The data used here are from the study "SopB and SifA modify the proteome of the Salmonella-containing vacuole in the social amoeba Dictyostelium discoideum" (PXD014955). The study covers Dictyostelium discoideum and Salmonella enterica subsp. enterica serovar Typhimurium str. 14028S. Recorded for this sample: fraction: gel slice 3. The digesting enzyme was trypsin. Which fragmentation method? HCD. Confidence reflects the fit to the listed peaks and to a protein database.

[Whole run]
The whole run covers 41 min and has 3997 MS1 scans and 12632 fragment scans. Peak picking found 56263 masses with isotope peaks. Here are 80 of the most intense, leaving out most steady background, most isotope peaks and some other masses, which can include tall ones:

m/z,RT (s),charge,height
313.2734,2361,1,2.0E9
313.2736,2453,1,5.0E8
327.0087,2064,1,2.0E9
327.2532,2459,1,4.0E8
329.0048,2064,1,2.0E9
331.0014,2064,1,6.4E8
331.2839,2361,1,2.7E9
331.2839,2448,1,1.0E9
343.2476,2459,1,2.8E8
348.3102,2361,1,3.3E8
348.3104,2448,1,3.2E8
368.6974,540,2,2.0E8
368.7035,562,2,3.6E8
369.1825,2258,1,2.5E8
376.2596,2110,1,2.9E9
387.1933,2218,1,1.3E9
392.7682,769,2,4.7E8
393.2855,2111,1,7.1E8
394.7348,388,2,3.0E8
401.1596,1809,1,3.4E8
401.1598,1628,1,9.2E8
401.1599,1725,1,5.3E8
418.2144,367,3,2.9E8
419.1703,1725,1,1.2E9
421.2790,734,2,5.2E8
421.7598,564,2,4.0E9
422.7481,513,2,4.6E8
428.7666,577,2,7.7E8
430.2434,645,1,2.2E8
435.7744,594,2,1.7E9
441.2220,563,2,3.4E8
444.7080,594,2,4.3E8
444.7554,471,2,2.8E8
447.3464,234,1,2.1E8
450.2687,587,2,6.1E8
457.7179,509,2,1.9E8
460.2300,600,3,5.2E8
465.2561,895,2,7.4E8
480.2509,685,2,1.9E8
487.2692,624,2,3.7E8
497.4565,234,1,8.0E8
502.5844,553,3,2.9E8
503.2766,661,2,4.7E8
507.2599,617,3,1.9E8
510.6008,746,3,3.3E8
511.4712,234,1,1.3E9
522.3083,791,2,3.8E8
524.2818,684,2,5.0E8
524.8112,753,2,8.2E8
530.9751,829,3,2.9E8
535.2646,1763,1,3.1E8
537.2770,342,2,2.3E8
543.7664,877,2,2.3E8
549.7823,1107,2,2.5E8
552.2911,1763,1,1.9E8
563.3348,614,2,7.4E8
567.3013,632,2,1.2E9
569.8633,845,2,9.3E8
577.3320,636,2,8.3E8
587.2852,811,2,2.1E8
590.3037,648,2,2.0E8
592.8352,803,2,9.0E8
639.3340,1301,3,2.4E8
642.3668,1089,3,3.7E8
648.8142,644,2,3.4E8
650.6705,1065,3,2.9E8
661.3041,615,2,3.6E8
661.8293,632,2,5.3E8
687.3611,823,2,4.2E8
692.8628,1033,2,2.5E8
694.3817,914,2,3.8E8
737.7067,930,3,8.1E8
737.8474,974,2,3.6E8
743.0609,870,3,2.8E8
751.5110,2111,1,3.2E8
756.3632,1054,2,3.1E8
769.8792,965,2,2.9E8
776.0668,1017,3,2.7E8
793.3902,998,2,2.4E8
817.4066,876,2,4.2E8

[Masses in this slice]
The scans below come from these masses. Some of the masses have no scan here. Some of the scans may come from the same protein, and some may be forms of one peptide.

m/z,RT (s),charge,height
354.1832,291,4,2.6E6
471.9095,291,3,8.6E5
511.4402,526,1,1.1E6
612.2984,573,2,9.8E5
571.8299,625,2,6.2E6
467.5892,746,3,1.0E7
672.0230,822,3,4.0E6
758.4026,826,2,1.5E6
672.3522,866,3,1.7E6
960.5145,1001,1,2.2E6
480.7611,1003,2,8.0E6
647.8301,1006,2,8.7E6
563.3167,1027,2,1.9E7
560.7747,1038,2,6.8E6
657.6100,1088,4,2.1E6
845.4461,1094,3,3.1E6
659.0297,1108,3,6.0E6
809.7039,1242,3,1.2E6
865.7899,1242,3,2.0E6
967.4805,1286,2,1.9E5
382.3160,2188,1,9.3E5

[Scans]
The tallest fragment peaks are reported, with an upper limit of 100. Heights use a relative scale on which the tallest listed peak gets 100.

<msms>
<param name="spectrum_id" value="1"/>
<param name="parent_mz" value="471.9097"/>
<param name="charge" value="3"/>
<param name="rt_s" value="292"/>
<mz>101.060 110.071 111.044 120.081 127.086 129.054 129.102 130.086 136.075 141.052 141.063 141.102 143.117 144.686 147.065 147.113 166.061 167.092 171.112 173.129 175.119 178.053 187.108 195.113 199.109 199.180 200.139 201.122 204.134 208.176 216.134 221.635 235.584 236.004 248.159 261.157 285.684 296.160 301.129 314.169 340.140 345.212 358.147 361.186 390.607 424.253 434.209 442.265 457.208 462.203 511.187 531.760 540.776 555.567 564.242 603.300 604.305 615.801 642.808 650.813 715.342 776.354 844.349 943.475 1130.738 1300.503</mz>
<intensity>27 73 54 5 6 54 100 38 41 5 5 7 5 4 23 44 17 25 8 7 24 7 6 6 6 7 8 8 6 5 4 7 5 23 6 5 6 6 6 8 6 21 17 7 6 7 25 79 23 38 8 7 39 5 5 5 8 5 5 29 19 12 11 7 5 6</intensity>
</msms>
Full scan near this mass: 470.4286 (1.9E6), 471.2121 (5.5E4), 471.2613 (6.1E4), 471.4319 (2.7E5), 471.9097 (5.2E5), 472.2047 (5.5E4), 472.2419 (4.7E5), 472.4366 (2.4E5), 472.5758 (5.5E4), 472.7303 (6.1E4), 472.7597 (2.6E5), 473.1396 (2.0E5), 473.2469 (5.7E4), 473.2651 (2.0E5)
Suggested sequence: LGYHGSNDKPPTK [0.99]
Protein: RING finger protein 17 (snd1, Q54WH0)
Peak labels: [(147.113, "y1"), (248.159, "y2"), (345.212, "y3"), (442.265, "y4"), (221.635, "y4²⁺"), (285.684, "y5²⁺"), (943.475, "y9"), (540.776, "y10²⁺"), (650.813, "y12²⁺"), (434.209, "y12³⁺"), (171.112, "b2"), (844.349, "b8"), (129.102, "y1-H2O"), (130.086, "y1-NH3"), (424.253, "y4-H2O"), (531.760, "y10-H2O²⁺"), (143.117, "a2"), (296.160, "internal-PPT"), (358.147, "internal-GYH"), (110.071, "immonium H"), (136.075, "immonium Y")]

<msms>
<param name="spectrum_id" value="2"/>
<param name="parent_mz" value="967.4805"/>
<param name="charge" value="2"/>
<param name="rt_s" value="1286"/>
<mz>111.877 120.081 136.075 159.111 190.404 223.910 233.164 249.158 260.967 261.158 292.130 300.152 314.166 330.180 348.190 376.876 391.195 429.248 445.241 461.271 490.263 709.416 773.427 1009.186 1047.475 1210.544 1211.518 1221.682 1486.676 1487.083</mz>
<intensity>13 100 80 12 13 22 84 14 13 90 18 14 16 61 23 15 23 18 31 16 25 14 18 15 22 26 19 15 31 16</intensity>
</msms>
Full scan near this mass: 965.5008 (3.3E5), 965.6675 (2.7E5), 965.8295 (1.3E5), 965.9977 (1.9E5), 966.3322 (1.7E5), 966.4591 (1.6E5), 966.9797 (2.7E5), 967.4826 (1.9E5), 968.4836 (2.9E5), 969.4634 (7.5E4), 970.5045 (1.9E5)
Suggested sequence: FISVYLYDDLENSLNK via the M+1 peak [0.80]
Protein: RING finger protein 17 (snd1, Q54WH0), if the peptide is right
Peak labels: [(461.271, "y4"), (1047.475, "y9"), (1210.544, "y10"), (1486.676, "y12"), (261.158, "b2"), (348.190, "b3"), (330.180, "b3-H2O"), (429.248, "b4-H2O"), (233.164, "a2"), (120.081, "immonium F"), (136.075, "immonium Y")]

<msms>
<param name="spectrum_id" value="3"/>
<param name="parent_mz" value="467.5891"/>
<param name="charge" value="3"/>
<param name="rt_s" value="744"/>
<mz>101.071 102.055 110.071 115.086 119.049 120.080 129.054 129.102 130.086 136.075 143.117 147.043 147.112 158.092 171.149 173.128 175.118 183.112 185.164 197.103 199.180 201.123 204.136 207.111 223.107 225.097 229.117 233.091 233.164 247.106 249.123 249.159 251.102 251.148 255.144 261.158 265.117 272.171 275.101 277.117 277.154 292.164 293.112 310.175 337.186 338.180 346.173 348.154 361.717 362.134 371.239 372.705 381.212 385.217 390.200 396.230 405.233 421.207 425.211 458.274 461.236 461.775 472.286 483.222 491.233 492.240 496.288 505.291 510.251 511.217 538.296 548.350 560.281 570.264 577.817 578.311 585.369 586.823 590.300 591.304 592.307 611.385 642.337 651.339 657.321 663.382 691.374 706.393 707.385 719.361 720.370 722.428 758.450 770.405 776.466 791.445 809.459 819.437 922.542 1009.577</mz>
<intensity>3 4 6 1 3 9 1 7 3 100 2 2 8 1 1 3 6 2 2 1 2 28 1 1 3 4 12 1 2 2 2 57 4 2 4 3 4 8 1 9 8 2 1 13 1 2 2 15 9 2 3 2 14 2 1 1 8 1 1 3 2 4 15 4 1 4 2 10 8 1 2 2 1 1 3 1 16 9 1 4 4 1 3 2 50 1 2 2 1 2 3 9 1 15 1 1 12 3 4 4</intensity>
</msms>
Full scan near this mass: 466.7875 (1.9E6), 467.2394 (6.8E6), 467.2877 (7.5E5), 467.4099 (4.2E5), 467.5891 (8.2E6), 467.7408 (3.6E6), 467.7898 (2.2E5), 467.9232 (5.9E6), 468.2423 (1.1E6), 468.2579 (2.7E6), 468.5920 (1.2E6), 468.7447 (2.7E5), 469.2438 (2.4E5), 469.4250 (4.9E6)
Suggested sequence: VEYSLSHLTVPR [0.99]
Protein: RING finger protein 17 (snd1, Q54WH0)
Peak labels: [(175.118, "y1"), (272.171, "y2"), (371.239, "y3"), (472.286, "y4"), (585.369, "y5"), (722.428, "y6"), (361.717, "y6²⁺"), (809.459, "y7"), (405.233, "y7²⁺"), (922.542, "y8"), (461.775, "y8²⁺"), (1009.577, "y9"), (505.291, "y9²⁺"), (586.823, "y10²⁺"), (651.339, "y11²⁺"), (229.117, "b2"), (158.092, "y1-NH3"), (255.144, "y2-NH3"), (791.445, "y7-H2O"), (396.230, "y7-H2O²⁺"), (496.288, "y9-H2O²⁺"), (577.817, "y10-H2O²⁺"), (578.311, "y10-NH3²⁺"), (642.337, "y11-H2O²⁺"), (201.123, "a2"), (197.103, "internal-SH-CO"), (223.107, "internal-YS-CO"), (225.097, "internal-SH"), (233.091, "internal-YS-H2O"), (251.102, "internal-YS"), (251.148, "internal-HL"), (265.117, "internal-EY-CO"), (275.101, "internal-EY-H2O"), (293.112, "internal-EY"), (338.180, "internal-LSH"), (425.211, "internal-SLSH"), (102.055, "immonium E"), (110.071, "immonium H"), (136.075, "immonium Y")]
Probable second peptide in the scan: RLDILFR (2+), giving b3 385.217, y4 548.350, b5 611.385, y5 663.382, b6 758.450, y6 776.466

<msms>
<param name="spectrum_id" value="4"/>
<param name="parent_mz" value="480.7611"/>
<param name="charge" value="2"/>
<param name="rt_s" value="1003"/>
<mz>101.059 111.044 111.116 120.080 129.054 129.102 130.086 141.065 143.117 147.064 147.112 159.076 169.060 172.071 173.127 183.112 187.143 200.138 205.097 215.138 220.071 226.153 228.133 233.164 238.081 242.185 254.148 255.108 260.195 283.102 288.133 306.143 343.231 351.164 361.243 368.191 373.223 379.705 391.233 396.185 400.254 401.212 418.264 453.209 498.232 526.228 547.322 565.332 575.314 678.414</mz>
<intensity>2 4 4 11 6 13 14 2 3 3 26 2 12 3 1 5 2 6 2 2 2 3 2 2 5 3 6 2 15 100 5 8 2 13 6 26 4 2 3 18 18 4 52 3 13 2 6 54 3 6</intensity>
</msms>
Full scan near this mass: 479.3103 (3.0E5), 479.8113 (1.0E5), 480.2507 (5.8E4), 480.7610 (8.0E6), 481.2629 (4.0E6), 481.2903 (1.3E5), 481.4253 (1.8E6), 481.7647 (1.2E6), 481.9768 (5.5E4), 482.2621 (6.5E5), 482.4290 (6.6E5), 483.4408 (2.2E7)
Suggested sequence: (pyro)-QGNLFGTIK [0.99]
Protein: RING finger protein 17 (snd1, Q54WH0)
Peak labels: [(147.112, "y1"), (260.195, "y2"), (361.243, "y3"), (418.264, "y4"), (565.332, "y5"), (678.414, "y6"), (169.060, "b2"), (283.102, "b3"), (396.185, "b4"), (129.102, "y1-H2O"), (130.086, "y1-NH3"), (242.185, "y2-H2O"), (343.231, "y3-H2O"), (400.254, "y4-H2O"), (547.322, "y5-H2O"), (526.228, "b5-NH3"), (141.065, "a2"), (255.108, "a3"), (368.191, "a4"), (159.076, "internal-GT"), (172.071, "internal-GN"), (187.143, "internal-TI-CO"), (200.138, "internal-NL-CO"), (205.097, "internal-FG"), (215.138, "internal-TI"), (228.133, "internal-NL"), (288.133, "internal-FGT-H2O"), (306.143, "internal-FGT"), (120.080, "immonium F")]

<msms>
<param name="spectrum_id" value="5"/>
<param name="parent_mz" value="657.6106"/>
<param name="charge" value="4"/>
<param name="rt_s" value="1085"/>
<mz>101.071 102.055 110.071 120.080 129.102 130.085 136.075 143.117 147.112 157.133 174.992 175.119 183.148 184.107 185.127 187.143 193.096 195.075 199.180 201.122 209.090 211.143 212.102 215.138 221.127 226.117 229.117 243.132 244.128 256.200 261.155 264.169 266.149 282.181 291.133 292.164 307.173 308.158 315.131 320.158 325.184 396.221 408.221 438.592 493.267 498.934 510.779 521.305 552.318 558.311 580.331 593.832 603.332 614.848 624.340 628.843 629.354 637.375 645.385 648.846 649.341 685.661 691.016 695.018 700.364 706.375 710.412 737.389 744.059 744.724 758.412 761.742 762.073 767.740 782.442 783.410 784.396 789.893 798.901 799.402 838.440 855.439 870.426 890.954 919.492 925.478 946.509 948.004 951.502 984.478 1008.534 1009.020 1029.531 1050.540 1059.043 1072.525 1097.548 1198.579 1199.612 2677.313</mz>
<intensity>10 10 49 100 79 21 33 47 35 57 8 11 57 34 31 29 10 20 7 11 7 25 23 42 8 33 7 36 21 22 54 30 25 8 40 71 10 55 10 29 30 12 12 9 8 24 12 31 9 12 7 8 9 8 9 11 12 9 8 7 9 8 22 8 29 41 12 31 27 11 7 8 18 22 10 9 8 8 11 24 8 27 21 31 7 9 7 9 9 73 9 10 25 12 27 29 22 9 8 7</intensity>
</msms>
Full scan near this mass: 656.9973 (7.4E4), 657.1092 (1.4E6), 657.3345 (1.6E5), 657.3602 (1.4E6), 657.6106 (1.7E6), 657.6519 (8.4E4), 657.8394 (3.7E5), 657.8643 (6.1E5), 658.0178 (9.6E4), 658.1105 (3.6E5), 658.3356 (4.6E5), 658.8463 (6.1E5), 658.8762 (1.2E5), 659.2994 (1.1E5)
Suggested sequence: NPIAITNSIRPIHTINSFDLFNK via the M+2 peak [0.99]
Protein: RING finger protein 17 (snd1, Q54WH0)
Peak labels: [(147.112, "y1"), (261.155, "y2"), (408.221, "y3"), (521.305, "y4"), (783.410, "y6"), (870.426, "y7"), (984.478, "y8"), (1097.548, "y9"), (1198.579, "y10"), (951.502, "y16²⁺"), (1008.534, "y17²⁺"), (1059.043, "y18²⁺"), (706.375, "y18³⁺"), (744.059, "y19³⁺"), (767.740, "y20³⁺"), (212.102, "b2"), (325.184, "b3"), (396.221, "b4"), (129.102, "y1-H2O"), (130.085, "y1-NH3"), (244.128, "y2-NH3"), (1050.540, "y18-NH3²⁺"), (195.075, "b2-NH3"), (307.173, "b3-H2O"), (308.158, "b3-NH3"), (580.331, "b11-H2O²⁺"), (637.375, "b12-NH3²⁺"), (184.107, "a2"), (282.181, "internal-PIA"), (110.071, "immonium H"), (120.080, "immonium F")]

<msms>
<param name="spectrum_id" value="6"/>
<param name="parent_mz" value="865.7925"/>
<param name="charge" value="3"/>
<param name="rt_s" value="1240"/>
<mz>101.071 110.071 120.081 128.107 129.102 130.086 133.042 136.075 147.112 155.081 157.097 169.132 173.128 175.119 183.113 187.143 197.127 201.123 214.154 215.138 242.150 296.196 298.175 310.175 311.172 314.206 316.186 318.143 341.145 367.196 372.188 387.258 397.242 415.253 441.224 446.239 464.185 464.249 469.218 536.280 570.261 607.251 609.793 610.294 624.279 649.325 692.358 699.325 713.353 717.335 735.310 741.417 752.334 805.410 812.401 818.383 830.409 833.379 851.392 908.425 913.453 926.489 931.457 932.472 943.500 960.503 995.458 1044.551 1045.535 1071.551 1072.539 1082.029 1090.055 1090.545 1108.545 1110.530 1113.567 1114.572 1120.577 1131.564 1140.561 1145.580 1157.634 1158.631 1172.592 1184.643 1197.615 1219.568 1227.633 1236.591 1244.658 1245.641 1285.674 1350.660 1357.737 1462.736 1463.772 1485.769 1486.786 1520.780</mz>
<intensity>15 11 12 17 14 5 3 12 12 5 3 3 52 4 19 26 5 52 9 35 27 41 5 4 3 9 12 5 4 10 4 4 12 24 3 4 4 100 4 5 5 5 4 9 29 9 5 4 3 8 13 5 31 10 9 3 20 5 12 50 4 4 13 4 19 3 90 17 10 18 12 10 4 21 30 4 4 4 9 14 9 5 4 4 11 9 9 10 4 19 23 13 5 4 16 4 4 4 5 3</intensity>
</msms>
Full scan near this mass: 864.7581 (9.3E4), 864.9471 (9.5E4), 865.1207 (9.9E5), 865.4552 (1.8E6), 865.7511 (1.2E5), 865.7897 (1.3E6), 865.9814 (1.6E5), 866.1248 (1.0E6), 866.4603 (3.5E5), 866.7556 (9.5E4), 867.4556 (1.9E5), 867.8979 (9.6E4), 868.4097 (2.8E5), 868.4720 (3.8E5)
Suggested sequence: VTITPSFHTFLIQLSGVQC(cam)PGYK via the M+2 peak [0.90] or VTITPSFHTFLIQ(deam)LSGVQC(cam)PGYK via the M+1 peak [0.05]
Protein: RING finger protein 17 (snd1, Q54WH0)
Peak labels (top candidate): [(147.112, "y1"), (310.175, "y2"), (367.196, "y3"), (464.249, "y4"), (624.279, "y5"), (752.334, "y6"), (908.425, "y8"), (995.458, "y9"), (1108.545, "y10"), (1236.591, "y11"), (805.410, "y14²⁺"), (1090.055, "y19²⁺"), (1140.561, "y20²⁺"), (201.123, "b2"), (314.206, "b3"), (415.253, "b4"), (1131.564, "b10"), (1244.658, "b11"), (1357.737, "b12"), (129.102, "y1-H2O"), (130.086, "y1-NH3"), (446.239, "y4-H2O"), (607.251, "y5-NH3"), (735.310, "y6-NH3"), (1219.568, "y11-NH3"), (609.793, "y11-H2O²⁺"), (610.294, "y11-NH3²⁺"), (183.113, "b2-H2O"), (296.196, "b3-H2O"), (397.242, "b4-H2O"), (1113.567, "b10-H2O"), (173.128, "a2"), (387.258, "a4"), (155.081, "internal-PG"), (157.097, "internal-GV"), (187.143, "internal-TI-CO"), (197.127, "internal-TI-H2O"), (214.154, "internal-IQ-CO"), (215.138, "internal-TI"), (242.150, "internal-IQ"), (298.175, "internal-TIT-H2O"), (316.186, "internal-TIT"), (318.143, "internal-PGY"), (372.188, "internal-SGVQ"), (469.218, "internal-PSFH"), (570.261, "internal-PSFHT"), (717.335, "internal-PSFHTF"), (101.071, "immonium Q"), (110.071, "immonium H"), (120.081, "immonium F"), (133.042, "immonium C(cam)"), (136.075, "immonium Y"), (1114.572, "b10-H2O isotope")]

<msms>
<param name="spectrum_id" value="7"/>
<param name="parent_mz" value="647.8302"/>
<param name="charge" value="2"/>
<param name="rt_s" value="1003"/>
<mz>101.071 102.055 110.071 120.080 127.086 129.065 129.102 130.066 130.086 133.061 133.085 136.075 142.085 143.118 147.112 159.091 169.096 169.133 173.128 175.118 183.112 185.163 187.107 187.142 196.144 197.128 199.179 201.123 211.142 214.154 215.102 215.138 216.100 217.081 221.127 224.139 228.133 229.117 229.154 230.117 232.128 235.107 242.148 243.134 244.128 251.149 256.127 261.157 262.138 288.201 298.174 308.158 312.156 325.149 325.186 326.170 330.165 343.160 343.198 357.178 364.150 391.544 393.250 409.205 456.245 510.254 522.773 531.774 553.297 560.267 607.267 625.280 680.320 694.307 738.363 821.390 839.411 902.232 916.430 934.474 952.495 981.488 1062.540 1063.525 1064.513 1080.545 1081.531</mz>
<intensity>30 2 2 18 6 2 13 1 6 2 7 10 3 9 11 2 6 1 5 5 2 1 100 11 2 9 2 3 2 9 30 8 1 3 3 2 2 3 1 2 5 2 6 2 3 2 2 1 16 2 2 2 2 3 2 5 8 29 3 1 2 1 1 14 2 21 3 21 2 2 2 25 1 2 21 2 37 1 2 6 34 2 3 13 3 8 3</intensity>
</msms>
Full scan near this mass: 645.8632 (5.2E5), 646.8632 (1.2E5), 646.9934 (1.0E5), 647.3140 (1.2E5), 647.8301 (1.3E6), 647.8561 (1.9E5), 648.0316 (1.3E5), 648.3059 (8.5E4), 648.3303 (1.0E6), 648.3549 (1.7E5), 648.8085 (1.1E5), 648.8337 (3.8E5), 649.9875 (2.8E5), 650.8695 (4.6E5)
Suggested sequence: DVQLTLDTFDK [0.99]
Protein: RING finger protein 17 (snd1, Q54WH0)
Peak labels: [(147.112, "y1"), (262.138, "y2"), (409.205, "y3"), (510.254, "y4"), (625.280, "y5"), (738.363, "y6"), (839.411, "y7"), (952.495, "y8"), (1080.545, "y9"), (215.102, "b2"), (343.160, "b3"), (456.245, "b4"), (129.102, "y1-H2O"), (130.086, "y1-NH3"), (244.128, "y2-H2O"), (607.267, "y5-H2O"), (1062.540, "y9-H2O"), (1063.525, "y9-NH3"), (531.774, "y9-H2O²⁺"), (325.149, "b3-H2O"), (187.107, "a2"), (187.142, "internal-LT-CO"), (197.128, "internal-LT-H2O"), (201.123, "internal-LD-CO"), (214.154, "internal-QL-CO"), (215.138, "internal-LT"), (217.081, "internal-DT"), (228.133, "internal-VQ"), (229.117, "internal-LD"), (242.148, "internal-QL"), (312.156, "internal-TLD-H2O"), (325.186, "internal-QLT-H2O"), (330.165, "internal-TLD"), (343.198, "internal-QLT"), (364.150, "internal-DTF"), (101.071, "immonium Q"), (120.080, "immonium F")]

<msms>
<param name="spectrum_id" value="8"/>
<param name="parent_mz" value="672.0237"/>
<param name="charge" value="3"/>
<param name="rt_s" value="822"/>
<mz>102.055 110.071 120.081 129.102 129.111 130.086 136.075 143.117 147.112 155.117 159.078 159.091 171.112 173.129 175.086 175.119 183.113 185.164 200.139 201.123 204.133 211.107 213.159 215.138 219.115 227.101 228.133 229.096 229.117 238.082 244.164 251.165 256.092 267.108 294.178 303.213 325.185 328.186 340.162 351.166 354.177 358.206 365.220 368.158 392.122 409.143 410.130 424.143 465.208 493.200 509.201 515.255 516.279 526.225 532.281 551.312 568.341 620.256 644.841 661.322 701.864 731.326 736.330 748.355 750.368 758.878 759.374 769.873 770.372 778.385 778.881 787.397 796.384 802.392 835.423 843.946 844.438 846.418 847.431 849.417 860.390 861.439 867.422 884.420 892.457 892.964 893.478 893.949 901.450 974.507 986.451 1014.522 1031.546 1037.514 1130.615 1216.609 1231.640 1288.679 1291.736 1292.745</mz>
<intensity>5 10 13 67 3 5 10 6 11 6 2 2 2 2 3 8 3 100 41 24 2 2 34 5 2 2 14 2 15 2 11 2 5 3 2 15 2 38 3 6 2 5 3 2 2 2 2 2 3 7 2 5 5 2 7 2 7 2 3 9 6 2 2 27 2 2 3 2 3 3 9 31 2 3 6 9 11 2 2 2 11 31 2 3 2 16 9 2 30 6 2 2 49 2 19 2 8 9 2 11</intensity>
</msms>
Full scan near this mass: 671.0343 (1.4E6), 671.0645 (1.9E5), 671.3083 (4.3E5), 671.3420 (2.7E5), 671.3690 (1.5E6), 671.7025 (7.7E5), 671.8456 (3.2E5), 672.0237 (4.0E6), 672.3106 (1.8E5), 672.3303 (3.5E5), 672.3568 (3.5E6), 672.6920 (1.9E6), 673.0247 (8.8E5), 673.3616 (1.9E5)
Suggested sequence: VIDIGNNGTVGILSENDRK [0.99]
Protein: RING finger protein 17 (snd1, Q54WH0)
Peak labels: [(147.112, "y1"), (303.213, "y2"), (532.281, "y4"), (661.322, "y5"), (748.355, "y6"), (861.439, "y7"), (1031.546, "y9"), (516.279, "y9²⁺"), (1130.615, "y10"), (1288.679, "y12"), (644.841, "y12²⁺"), (701.864, "y13²⁺"), (758.878, "y14²⁺"), (787.397, "y15²⁺"), (843.946, "y16²⁺"), (901.450, "y17²⁺"), (213.159, "b2"), (328.186, "b3"), (129.102, "y1-H2O"), (130.086, "y1-NH3"), (515.255, "y4-NH3"), (731.326, "y6-NH3"), (1014.522, "y9-NH3"), (750.368, "y14-NH3²⁺"), (778.385, "y15-H2O²⁺"), (778.881, "y15-NH3²⁺"), (835.423, "y16-NH3²⁺"), (867.422, "b9-NH3"), (185.164, "a2"), (143.117, "internal-IG-CO"), (171.112, "internal-IG"), (173.129, "internal-TV-CO"), (183.113, "internal-TV-H2O"), (201.123, "internal-TV"), (229.117, "internal-ID"), (102.055, "immonium E"), (129.111, "immonium R"), (759.374, "y14²⁺ isotope")]

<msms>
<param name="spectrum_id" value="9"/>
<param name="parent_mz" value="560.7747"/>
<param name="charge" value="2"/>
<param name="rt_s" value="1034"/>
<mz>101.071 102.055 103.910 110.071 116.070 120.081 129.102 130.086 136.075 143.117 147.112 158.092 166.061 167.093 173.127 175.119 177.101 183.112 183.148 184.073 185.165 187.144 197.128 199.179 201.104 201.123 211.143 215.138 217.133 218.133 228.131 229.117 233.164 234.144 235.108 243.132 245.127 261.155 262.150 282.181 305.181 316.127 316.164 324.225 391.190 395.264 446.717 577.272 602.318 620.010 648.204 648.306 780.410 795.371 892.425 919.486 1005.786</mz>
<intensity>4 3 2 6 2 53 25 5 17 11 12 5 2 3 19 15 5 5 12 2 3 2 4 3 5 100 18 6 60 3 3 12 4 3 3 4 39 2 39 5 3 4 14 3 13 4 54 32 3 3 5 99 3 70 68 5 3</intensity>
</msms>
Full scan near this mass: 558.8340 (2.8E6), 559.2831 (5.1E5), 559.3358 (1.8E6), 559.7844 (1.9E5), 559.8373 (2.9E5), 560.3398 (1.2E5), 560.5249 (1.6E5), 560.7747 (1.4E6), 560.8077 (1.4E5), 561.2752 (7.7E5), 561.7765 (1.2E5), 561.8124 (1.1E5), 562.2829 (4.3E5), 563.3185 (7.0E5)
Suggested sequence: DLPFAWESR [0.99]
Protein: RING finger protein 17 (snd1, Q54WH0)
Peak labels: [(175.119, "y1"), (262.150, "y2"), (391.190, "y3"), (577.272, "y4"), (648.306, "y5"), (795.371, "y6"), (892.425, "y7"), (446.717, "y7²⁺"), (229.117, "b2"), (158.092, "y1-NH3"), (245.127, "y2-NH3"), (201.123, "a2"), (183.148, "internal-LP-CO"), (211.143, "internal-LP"), (316.127, "internal-WE"), (316.164, "internal-PFA"), (102.055, "immonium E"), (120.081, "immonium F")]

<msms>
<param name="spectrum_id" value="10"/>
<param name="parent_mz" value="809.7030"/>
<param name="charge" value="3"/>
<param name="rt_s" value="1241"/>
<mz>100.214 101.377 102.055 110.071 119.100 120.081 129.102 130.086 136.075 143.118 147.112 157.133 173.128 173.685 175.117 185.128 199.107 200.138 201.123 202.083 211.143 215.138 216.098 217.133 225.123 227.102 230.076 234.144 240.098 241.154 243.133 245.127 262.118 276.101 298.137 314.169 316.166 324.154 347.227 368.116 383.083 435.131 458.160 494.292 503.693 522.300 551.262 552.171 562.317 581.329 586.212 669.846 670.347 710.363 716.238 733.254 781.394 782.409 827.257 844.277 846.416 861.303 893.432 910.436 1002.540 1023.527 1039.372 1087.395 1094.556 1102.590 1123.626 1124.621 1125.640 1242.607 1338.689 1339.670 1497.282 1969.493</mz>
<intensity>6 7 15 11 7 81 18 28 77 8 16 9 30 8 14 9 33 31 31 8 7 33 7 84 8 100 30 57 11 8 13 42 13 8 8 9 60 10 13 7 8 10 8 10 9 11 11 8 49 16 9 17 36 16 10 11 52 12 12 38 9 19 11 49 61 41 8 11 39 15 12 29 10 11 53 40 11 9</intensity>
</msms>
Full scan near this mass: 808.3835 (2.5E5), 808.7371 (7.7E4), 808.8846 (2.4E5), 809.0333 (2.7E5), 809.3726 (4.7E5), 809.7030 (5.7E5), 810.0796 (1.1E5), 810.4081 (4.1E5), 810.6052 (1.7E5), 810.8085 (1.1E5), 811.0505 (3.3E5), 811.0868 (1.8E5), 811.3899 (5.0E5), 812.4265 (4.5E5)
Suggested sequence: DNNNQM(ox)QPEPFALEAESFISK via the M+2 peak [0.99]
Protein: RING finger protein 17 (snd1, Q54WH0)
Peak labels: [(147.112, "y1"), (234.144, "y2"), (347.227, "y3"), (494.292, "y4"), (581.329, "y5"), (710.363, "y6"), (781.394, "y7"), (910.436, "y8"), (1023.527, "y9"), (1094.556, "y10"), (1338.689, "y12"), (669.846, "y12²⁺"), (230.076, "b2"), (458.160, "b4"), (586.212, "b5"), (733.254, "b6"), (861.303, "b7"), (1087.395, "b9"), (129.102, "y1-H2O"), (130.086, "y1-NH3"), (893.432, "y8-NH3"), (716.238, "b6-NH3"), (844.277, "b7-NH3"), (202.083, "a2"), (314.169, "internal-ALE"), (324.154, "internal-PEP"), (102.055, "immonium E"), (120.081, "immonium F"), (670.347, "y12²⁺ isotope")]

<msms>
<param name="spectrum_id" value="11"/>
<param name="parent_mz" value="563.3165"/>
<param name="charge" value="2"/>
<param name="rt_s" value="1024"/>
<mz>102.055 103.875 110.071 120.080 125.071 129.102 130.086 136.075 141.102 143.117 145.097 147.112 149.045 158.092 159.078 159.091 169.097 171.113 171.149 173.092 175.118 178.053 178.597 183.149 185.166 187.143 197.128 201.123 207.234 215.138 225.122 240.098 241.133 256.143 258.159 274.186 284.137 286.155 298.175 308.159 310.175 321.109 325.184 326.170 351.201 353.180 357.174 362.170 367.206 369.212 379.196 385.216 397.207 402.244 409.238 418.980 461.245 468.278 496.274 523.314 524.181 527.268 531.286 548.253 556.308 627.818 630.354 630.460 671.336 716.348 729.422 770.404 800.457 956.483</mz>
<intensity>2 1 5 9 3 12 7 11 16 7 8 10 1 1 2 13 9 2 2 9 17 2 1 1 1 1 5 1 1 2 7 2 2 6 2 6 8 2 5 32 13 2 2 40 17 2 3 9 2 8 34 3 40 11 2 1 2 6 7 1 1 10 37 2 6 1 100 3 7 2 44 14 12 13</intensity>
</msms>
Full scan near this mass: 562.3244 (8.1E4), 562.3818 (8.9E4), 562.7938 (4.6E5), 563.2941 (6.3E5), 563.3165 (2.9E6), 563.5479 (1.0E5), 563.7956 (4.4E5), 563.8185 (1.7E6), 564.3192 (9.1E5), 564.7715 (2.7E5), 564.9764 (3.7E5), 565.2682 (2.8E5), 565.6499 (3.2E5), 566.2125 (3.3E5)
Suggested sequence: (pyro)-QLTAVVEQVR [0.99]
Protein: RING finger protein 17 (snd1, Q54WH0)
Peak labels: [(175.118, "y1"), (274.186, "y2"), (402.244, "y3"), (531.286, "y4"), (630.354, "y5"), (729.422, "y6"), (800.457, "y7"), (225.122, "b2"), (326.170, "b3"), (397.207, "b4"), (496.274, "b5"), (158.092, "y1-NH3"), (385.216, "y3-NH3"), (308.159, "b3-H2O"), (379.196, "b4-H2O"), (197.128, "a2"), (298.175, "a3"), (369.212, "a4"), (468.278, "a5"), (143.117, "internal-AV-CO"), (145.097, "internal-TA-CO"), (171.113, "internal-AV"), (173.092, "internal-TA"), (187.143, "internal-LT-CO"), (215.138, "internal-LT"), (357.174, "internal-VEQ"), (102.055, "immonium E")]

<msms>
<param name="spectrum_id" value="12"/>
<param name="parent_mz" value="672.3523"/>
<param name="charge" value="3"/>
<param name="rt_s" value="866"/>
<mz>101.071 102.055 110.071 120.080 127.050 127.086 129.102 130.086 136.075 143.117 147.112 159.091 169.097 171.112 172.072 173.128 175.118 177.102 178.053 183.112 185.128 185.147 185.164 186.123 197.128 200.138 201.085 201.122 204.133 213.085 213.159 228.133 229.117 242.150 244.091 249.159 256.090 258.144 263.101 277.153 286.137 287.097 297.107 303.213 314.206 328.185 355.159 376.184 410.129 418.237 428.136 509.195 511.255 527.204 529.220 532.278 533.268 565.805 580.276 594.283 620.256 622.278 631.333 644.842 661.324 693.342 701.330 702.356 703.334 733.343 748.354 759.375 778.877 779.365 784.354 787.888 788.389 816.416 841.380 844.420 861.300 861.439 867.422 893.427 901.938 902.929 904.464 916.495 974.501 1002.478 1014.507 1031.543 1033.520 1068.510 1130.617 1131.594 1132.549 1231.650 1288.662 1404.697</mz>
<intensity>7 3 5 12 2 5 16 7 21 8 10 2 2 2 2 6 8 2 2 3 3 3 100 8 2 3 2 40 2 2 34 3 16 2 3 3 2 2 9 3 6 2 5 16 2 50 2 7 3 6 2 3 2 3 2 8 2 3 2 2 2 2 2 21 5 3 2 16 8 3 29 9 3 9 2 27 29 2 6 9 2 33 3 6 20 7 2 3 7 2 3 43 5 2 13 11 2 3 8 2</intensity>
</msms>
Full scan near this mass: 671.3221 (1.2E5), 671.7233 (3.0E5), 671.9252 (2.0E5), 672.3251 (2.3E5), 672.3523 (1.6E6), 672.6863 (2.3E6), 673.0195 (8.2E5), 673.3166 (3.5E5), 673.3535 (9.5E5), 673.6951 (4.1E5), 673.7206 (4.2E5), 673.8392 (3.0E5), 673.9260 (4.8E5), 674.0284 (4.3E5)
Against scan 8, this peptide measures about 0.99 Da heavier. The peaks in common include scan 8's y4, y5, y6, y7, y9, y10, y12 and y12²⁺. Moved by the same mass, divided by the ion's charge: scan 8's y13²⁺ to 702.356, y14²⁺ to 759.375, y15²⁺ to 787.888, y16²⁺ to 844.420, y17²⁺ to 901.938.
Suggested sequence: VIDIGNN(deam)GTVGILSENDRK [0.98]
Protein: RING finger protein 17 (snd1, Q54WH0)
Peak labels: [(147.112, "y1"), (303.213, "y2"), (418.237, "y3"), (532.278, "y4"), (661.324, "y5"), (748.354, "y6"), (861.439, "y7"), (1031.543, "y9"), (1130.617, "y10"), (565.805, "y10²⁺"), (1231.650, "y11"), (1288.662, "y12"), (644.842, "y12²⁺"), (702.356, "y13²⁺"), (759.375, "y14²⁺"), (787.888, "y15²⁺"), (844.420, "y16²⁺"), (901.938, "y17²⁺"), (213.159, "b2"), (328.185, "b3"), (129.102, "y1-H2O"), (130.086, "y1-NH3"), (1014.507, "y9-NH3"), (693.342, "y13-H2O²⁺"), (778.877, "y15-H2O²⁺"), (779.365, "y15-NH3²⁺"), (893.427, "y17-NH3²⁺"), (867.422, "b9-H2O"), (185.164, "a2"), (143.117, "internal-IG-CO"), (171.112, "internal-IG"), (172.072, "internal-GN"), (173.128, "internal-TV-CO"), (183.112, "internal-TV-H2O"), (201.122, "internal-TV"), (229.117, "internal-ID"), (244.091, "internal-EN"), (258.144, "internal-GTV"), (286.137, "internal-DIG"), (287.097, "internal-GNN(deam)"), (314.206, "internal-ILS"), (102.055, "immonium E"), (788.389, "y15²⁺ isotope")]

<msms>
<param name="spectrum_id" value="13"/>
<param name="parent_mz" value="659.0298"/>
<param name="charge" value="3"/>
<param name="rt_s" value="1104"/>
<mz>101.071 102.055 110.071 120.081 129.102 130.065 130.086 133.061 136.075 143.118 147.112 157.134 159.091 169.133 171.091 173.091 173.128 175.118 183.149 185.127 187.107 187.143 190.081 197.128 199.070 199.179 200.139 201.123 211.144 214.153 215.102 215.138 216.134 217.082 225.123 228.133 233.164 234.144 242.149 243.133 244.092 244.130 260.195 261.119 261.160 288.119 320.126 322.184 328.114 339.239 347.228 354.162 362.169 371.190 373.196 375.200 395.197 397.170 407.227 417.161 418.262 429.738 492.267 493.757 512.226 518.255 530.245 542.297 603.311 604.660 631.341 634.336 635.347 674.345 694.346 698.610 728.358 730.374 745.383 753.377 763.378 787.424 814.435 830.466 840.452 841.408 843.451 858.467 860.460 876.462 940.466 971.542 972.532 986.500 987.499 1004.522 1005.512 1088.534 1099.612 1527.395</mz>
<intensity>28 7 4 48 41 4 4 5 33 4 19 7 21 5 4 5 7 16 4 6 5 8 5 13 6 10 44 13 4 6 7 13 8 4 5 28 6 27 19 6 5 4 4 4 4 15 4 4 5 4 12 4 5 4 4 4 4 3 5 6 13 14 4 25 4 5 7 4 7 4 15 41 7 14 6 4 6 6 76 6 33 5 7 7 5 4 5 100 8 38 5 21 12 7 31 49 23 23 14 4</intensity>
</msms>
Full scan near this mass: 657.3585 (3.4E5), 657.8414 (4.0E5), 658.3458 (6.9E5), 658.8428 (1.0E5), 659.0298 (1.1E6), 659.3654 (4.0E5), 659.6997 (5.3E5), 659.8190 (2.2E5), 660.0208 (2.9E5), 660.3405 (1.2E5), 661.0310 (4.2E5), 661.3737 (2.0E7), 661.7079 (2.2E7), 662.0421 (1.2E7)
Suggested sequence: KPEYLNLIQLESEAISK [0.99]
Protein: RING finger protein 17 (snd1, Q54WH0)
Peak labels: [(147.112, "y1"), (234.144, "y2"), (347.228, "y3"), (418.262, "y4"), (634.336, "y6"), (763.378, "y7"), (876.462, "y8"), (1004.522, "y9"), (518.255, "b4"), (631.341, "b5"), (745.383, "b6"), (373.196, "b6²⁺"), (858.467, "b7"), (429.738, "b7²⁺"), (971.542, "b8"), (1099.612, "b9"), (129.102, "y1-H2O"), (130.086, "y1-NH3"), (216.134, "y2-H2O"), (201.123, "y4-NH3²⁺"), (986.500, "y9-H2O"), (987.499, "y9-NH3"), (493.757, "y9-H2O²⁺"), (728.358, "b6-NH3"), (840.452, "b7-H2O"), (157.134, "internal-AI-CO"), (185.127, "internal-AI"), (199.070, "internal-ES-H2O"), (200.139, "internal-LN-CO"), (214.153, "internal-IQ-CO"), (215.138, "internal-LE-CO"), (217.082, "internal-ES"), (225.123, "internal-LE-H2O"), (228.133, "internal-LN"), (242.149, "internal-IQ"), (243.133, "internal-LE"), (288.119, "internal-SEA"), (371.190, "internal-QLE"), (417.161, "internal-ESEA"), (730.374, "internal-PEYLNL"), (101.071, "immonium Q"), (102.055, "immonium E"), (136.075, "immonium Y")]

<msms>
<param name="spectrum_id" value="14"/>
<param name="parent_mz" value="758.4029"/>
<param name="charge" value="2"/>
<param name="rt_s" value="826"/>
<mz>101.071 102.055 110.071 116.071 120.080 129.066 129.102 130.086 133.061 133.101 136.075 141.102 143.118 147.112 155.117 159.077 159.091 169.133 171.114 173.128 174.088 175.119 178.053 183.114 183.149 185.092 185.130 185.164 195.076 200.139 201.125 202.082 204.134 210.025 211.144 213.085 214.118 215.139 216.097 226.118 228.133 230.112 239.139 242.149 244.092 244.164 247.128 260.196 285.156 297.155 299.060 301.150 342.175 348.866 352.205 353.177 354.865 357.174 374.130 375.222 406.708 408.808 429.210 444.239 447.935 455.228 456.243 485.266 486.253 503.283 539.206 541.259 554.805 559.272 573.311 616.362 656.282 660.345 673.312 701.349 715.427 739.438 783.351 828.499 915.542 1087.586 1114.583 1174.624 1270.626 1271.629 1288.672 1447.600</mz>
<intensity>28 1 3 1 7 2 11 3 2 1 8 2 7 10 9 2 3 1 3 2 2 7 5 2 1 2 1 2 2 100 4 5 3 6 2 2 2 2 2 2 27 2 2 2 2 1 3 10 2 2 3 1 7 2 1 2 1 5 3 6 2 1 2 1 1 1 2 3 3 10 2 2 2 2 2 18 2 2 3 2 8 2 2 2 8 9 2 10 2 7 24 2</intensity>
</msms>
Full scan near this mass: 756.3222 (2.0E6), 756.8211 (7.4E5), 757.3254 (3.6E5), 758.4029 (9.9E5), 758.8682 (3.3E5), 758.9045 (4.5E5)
Suggested sequence: (cam)-AVNSGDSLVIQDLK [0.85]
Protein: RING finger protein 17 (snd1, Q54WH0)
Peak labels: [(147.112, "y1"), (260.196, "y2"), (375.222, "y3"), (503.283, "y4"), (616.362, "y5"), (715.427, "y6"), (828.499, "y7"), (915.542, "y8"), (1087.586, "y10"), (1174.624, "y11"), (1288.672, "y12"), (129.066, "b1"), (228.133, "b2"), (342.175, "b3"), (429.210, "b4"), (129.102, "y1-H2O"), (130.086, "y1-NH3"), (485.266, "y4-H2O"), (486.253, "y4-NH3"), (1271.629, "y12-NH3"), (783.351, "b8-H2O"), (101.071, "a1"), (200.139, "a2"), (174.088, "internal-NS-CO"), (202.082, "internal-NS"), (214.118, "internal-VN"), (216.097, "internal-QD-CO"), (242.149, "internal-IQ"), (244.092, "internal-QD"), (301.150, "internal-VNS"), (357.174, "internal-IQD"), (374.130, "internal-NSGD"), (456.243, "internal-VIQD")]

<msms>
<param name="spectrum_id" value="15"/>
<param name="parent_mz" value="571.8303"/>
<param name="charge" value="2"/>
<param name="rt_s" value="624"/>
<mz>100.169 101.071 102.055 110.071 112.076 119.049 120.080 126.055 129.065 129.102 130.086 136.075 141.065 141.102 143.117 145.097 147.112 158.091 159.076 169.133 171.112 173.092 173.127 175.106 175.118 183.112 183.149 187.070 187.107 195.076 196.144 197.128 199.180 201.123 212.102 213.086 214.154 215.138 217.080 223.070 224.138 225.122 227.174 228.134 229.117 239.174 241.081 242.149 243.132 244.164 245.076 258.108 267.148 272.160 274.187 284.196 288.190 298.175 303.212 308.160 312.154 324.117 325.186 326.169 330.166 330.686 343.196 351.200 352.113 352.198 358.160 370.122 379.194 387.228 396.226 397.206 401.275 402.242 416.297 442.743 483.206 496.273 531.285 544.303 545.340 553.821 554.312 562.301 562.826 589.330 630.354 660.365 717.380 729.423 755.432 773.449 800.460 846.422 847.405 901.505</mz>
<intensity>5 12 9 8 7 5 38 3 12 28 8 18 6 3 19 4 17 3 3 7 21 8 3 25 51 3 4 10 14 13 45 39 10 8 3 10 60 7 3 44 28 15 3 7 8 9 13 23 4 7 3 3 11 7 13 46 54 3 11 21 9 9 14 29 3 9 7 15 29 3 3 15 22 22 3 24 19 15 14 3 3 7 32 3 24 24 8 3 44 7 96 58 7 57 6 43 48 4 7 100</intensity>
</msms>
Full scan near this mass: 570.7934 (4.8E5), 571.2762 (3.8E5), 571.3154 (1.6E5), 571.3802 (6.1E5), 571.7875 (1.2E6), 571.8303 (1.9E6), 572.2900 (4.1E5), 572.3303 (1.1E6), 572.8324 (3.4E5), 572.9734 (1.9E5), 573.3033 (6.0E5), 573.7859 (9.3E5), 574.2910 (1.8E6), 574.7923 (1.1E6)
Relative to scan 11, the neutral mass is about 17.03 Da heavier. Recurring here: that scan's y1, y2, y3, y4, y5, y6 and y7. Moved by the same mass: that scan's b2 to 242.149, b3 to 343.196.
Suggested sequence: QLTAVVEQVR [0.99]
Protein: RING finger protein 17 (snd1, Q54WH0)
Peak labels: [(175.118, "y1"), (274.187, "y2"), (402.242, "y3"), (531.285, "y4"), (630.354, "y5"), (729.423, "y6"), (800.460, "y7"), (901.505, "y8"), (242.149, "b2"), (343.196, "b3"), (158.091, "y1-NH3"), (442.743, "y8-NH3²⁺"), (224.138, "b2-H2O"), (225.122, "b2-NH3"), (325.186, "b3-H2O"), (326.169, "b3-NH3"), (396.226, "b4-H2O"), (397.206, "b4-NH3"), (496.273, "b5-NH3"), (101.071, "a1"), (214.154, "a2"), (562.826, "p-H2O²⁺"), (272.160, "internal-TAV"), (102.055, "immonium E")]

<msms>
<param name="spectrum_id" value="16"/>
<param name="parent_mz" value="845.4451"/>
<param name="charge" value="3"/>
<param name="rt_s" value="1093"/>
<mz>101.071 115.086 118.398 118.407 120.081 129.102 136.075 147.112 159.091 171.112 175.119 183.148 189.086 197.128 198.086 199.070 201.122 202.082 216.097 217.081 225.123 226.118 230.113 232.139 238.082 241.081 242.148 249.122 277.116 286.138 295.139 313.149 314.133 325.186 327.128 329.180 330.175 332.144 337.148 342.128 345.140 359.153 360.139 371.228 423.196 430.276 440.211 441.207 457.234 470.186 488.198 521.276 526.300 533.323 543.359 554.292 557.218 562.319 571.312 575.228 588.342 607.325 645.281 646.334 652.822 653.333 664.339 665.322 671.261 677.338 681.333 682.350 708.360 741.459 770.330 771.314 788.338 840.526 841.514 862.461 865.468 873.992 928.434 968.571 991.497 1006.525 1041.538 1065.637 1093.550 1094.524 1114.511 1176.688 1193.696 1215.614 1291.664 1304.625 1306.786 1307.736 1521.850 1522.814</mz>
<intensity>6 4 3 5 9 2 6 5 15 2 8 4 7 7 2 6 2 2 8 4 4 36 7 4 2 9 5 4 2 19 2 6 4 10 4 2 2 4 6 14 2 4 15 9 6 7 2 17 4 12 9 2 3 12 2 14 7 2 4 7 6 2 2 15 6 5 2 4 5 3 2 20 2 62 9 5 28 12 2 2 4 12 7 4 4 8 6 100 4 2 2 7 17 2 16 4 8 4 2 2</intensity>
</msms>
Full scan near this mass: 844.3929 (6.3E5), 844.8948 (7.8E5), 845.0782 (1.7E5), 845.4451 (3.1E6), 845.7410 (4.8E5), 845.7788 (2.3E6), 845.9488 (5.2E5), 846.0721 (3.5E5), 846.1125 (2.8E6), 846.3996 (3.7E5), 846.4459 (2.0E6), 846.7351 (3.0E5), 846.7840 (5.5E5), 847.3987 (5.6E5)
Suggested sequence: (ac)-TDTQSNVPQSQIQPQVPTIGVVR [0.99]
Protein: RING finger protein 17 (snd1, Q54WH0)
Peak labels: [(175.119, "y1"), (430.276, "y4"), (543.359, "y5"), (741.459, "y7"), (371.228, "y7²⁺"), (840.526, "y8"), (1065.637, "y10"), (533.323, "y10²⁺"), (1193.696, "y11"), (1306.786, "y12"), (873.992, "y16²⁺"), (360.139, "b3"), (488.198, "b4"), (575.228, "b5"), (788.338, "b7"), (588.342, "y11-H2O²⁺"), (241.081, "b2-H2O"), (342.128, "b3-H2O"), (470.186, "b4-H2O"), (557.218, "b5-H2O"), (671.261, "b6-H2O"), (770.330, "b7-H2O"), (771.314, "b7-NH3"), (332.144, "a3"), (171.112, "internal-IG"), (189.086, "internal-DT-CO"), (197.128, "internal-VP"), (198.086, "internal-QS-H2O"), (199.070, "internal-DT-H2O"), (202.082, "internal-SN"), (216.097, "internal-QS"), (217.081, "internal-DT"), (226.118, "internal-PQ"), (230.113, "internal-TQ"), (242.148, "internal-QI"), (295.139, "internal-PQS-H2O"), (313.149, "internal-PQS"), (325.186, "internal-VPQ"), (327.128, "internal-DTQ-H2O"), (329.180, "internal-SQI"), (345.140, "internal-DTQ"), (441.207, "internal-PQSQ"), (554.292, "internal-PQSQI"), (682.350, "internal-PQSQIQ"), (101.071, "immonium Q")]

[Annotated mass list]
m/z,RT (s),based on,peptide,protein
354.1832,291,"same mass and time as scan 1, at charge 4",LGYHGSNDKPPTK,snd1
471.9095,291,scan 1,LGYHGSNDKPPTK,snd1
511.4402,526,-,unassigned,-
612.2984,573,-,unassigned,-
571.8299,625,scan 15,QLTAVVEQVR,snd1
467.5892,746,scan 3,VEYSLSHLTVPR,snd1
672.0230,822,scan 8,VIDIGNNGTVGILSENDRK,snd1
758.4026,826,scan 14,(cam)-AVNSGDSLVIQDLK,snd1
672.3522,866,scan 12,VIDIGNN(deam)GTVGILSENDRK,snd1
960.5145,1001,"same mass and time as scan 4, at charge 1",(pyro)-QGNLFGTIK,snd1
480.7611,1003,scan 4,(pyro)-QGNLFGTIK,snd1
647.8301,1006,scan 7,DVQLTLDTFDK,snd1
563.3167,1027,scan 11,(pyro)-QLTAVVEQVR,snd1
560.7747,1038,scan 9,DLPFAWESR,snd1
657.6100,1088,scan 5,NPIAITNSIRPIHTINSFDLFNK via the M+2 peak,snd1
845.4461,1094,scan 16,(ac)-TDTQSNVPQSQIQPQVPTIGVVR,snd1
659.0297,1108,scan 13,KPEYLNLIQLESEAISK,snd1
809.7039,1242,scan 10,DNNNQM(ox)QPEPFALEAESFISK via the M+2 peak,snd1
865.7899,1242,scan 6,VTITPSFHTFLIQLSGVQC(cam)PGYK via the M+2 peak,snd1
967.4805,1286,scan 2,FISVYLYDDLENSLNK via the M+1 peak (uncertain),"snd1, if the peptide is right"
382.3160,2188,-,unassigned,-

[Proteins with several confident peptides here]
- Scans 1, 3, 4, 5, 6, 7, 8, 9, 10, 11, 12, 13, 14, 15 and 16: 13 peptides of RING finger protein 17 (snd1, Q54WH0). These scans cover residues 2-38, 45-78, 140-156, 164-186, 191-200, 207-229, 231-251, 257-276 and 356-374 of its 921 residues. Scan 2 may belong here too.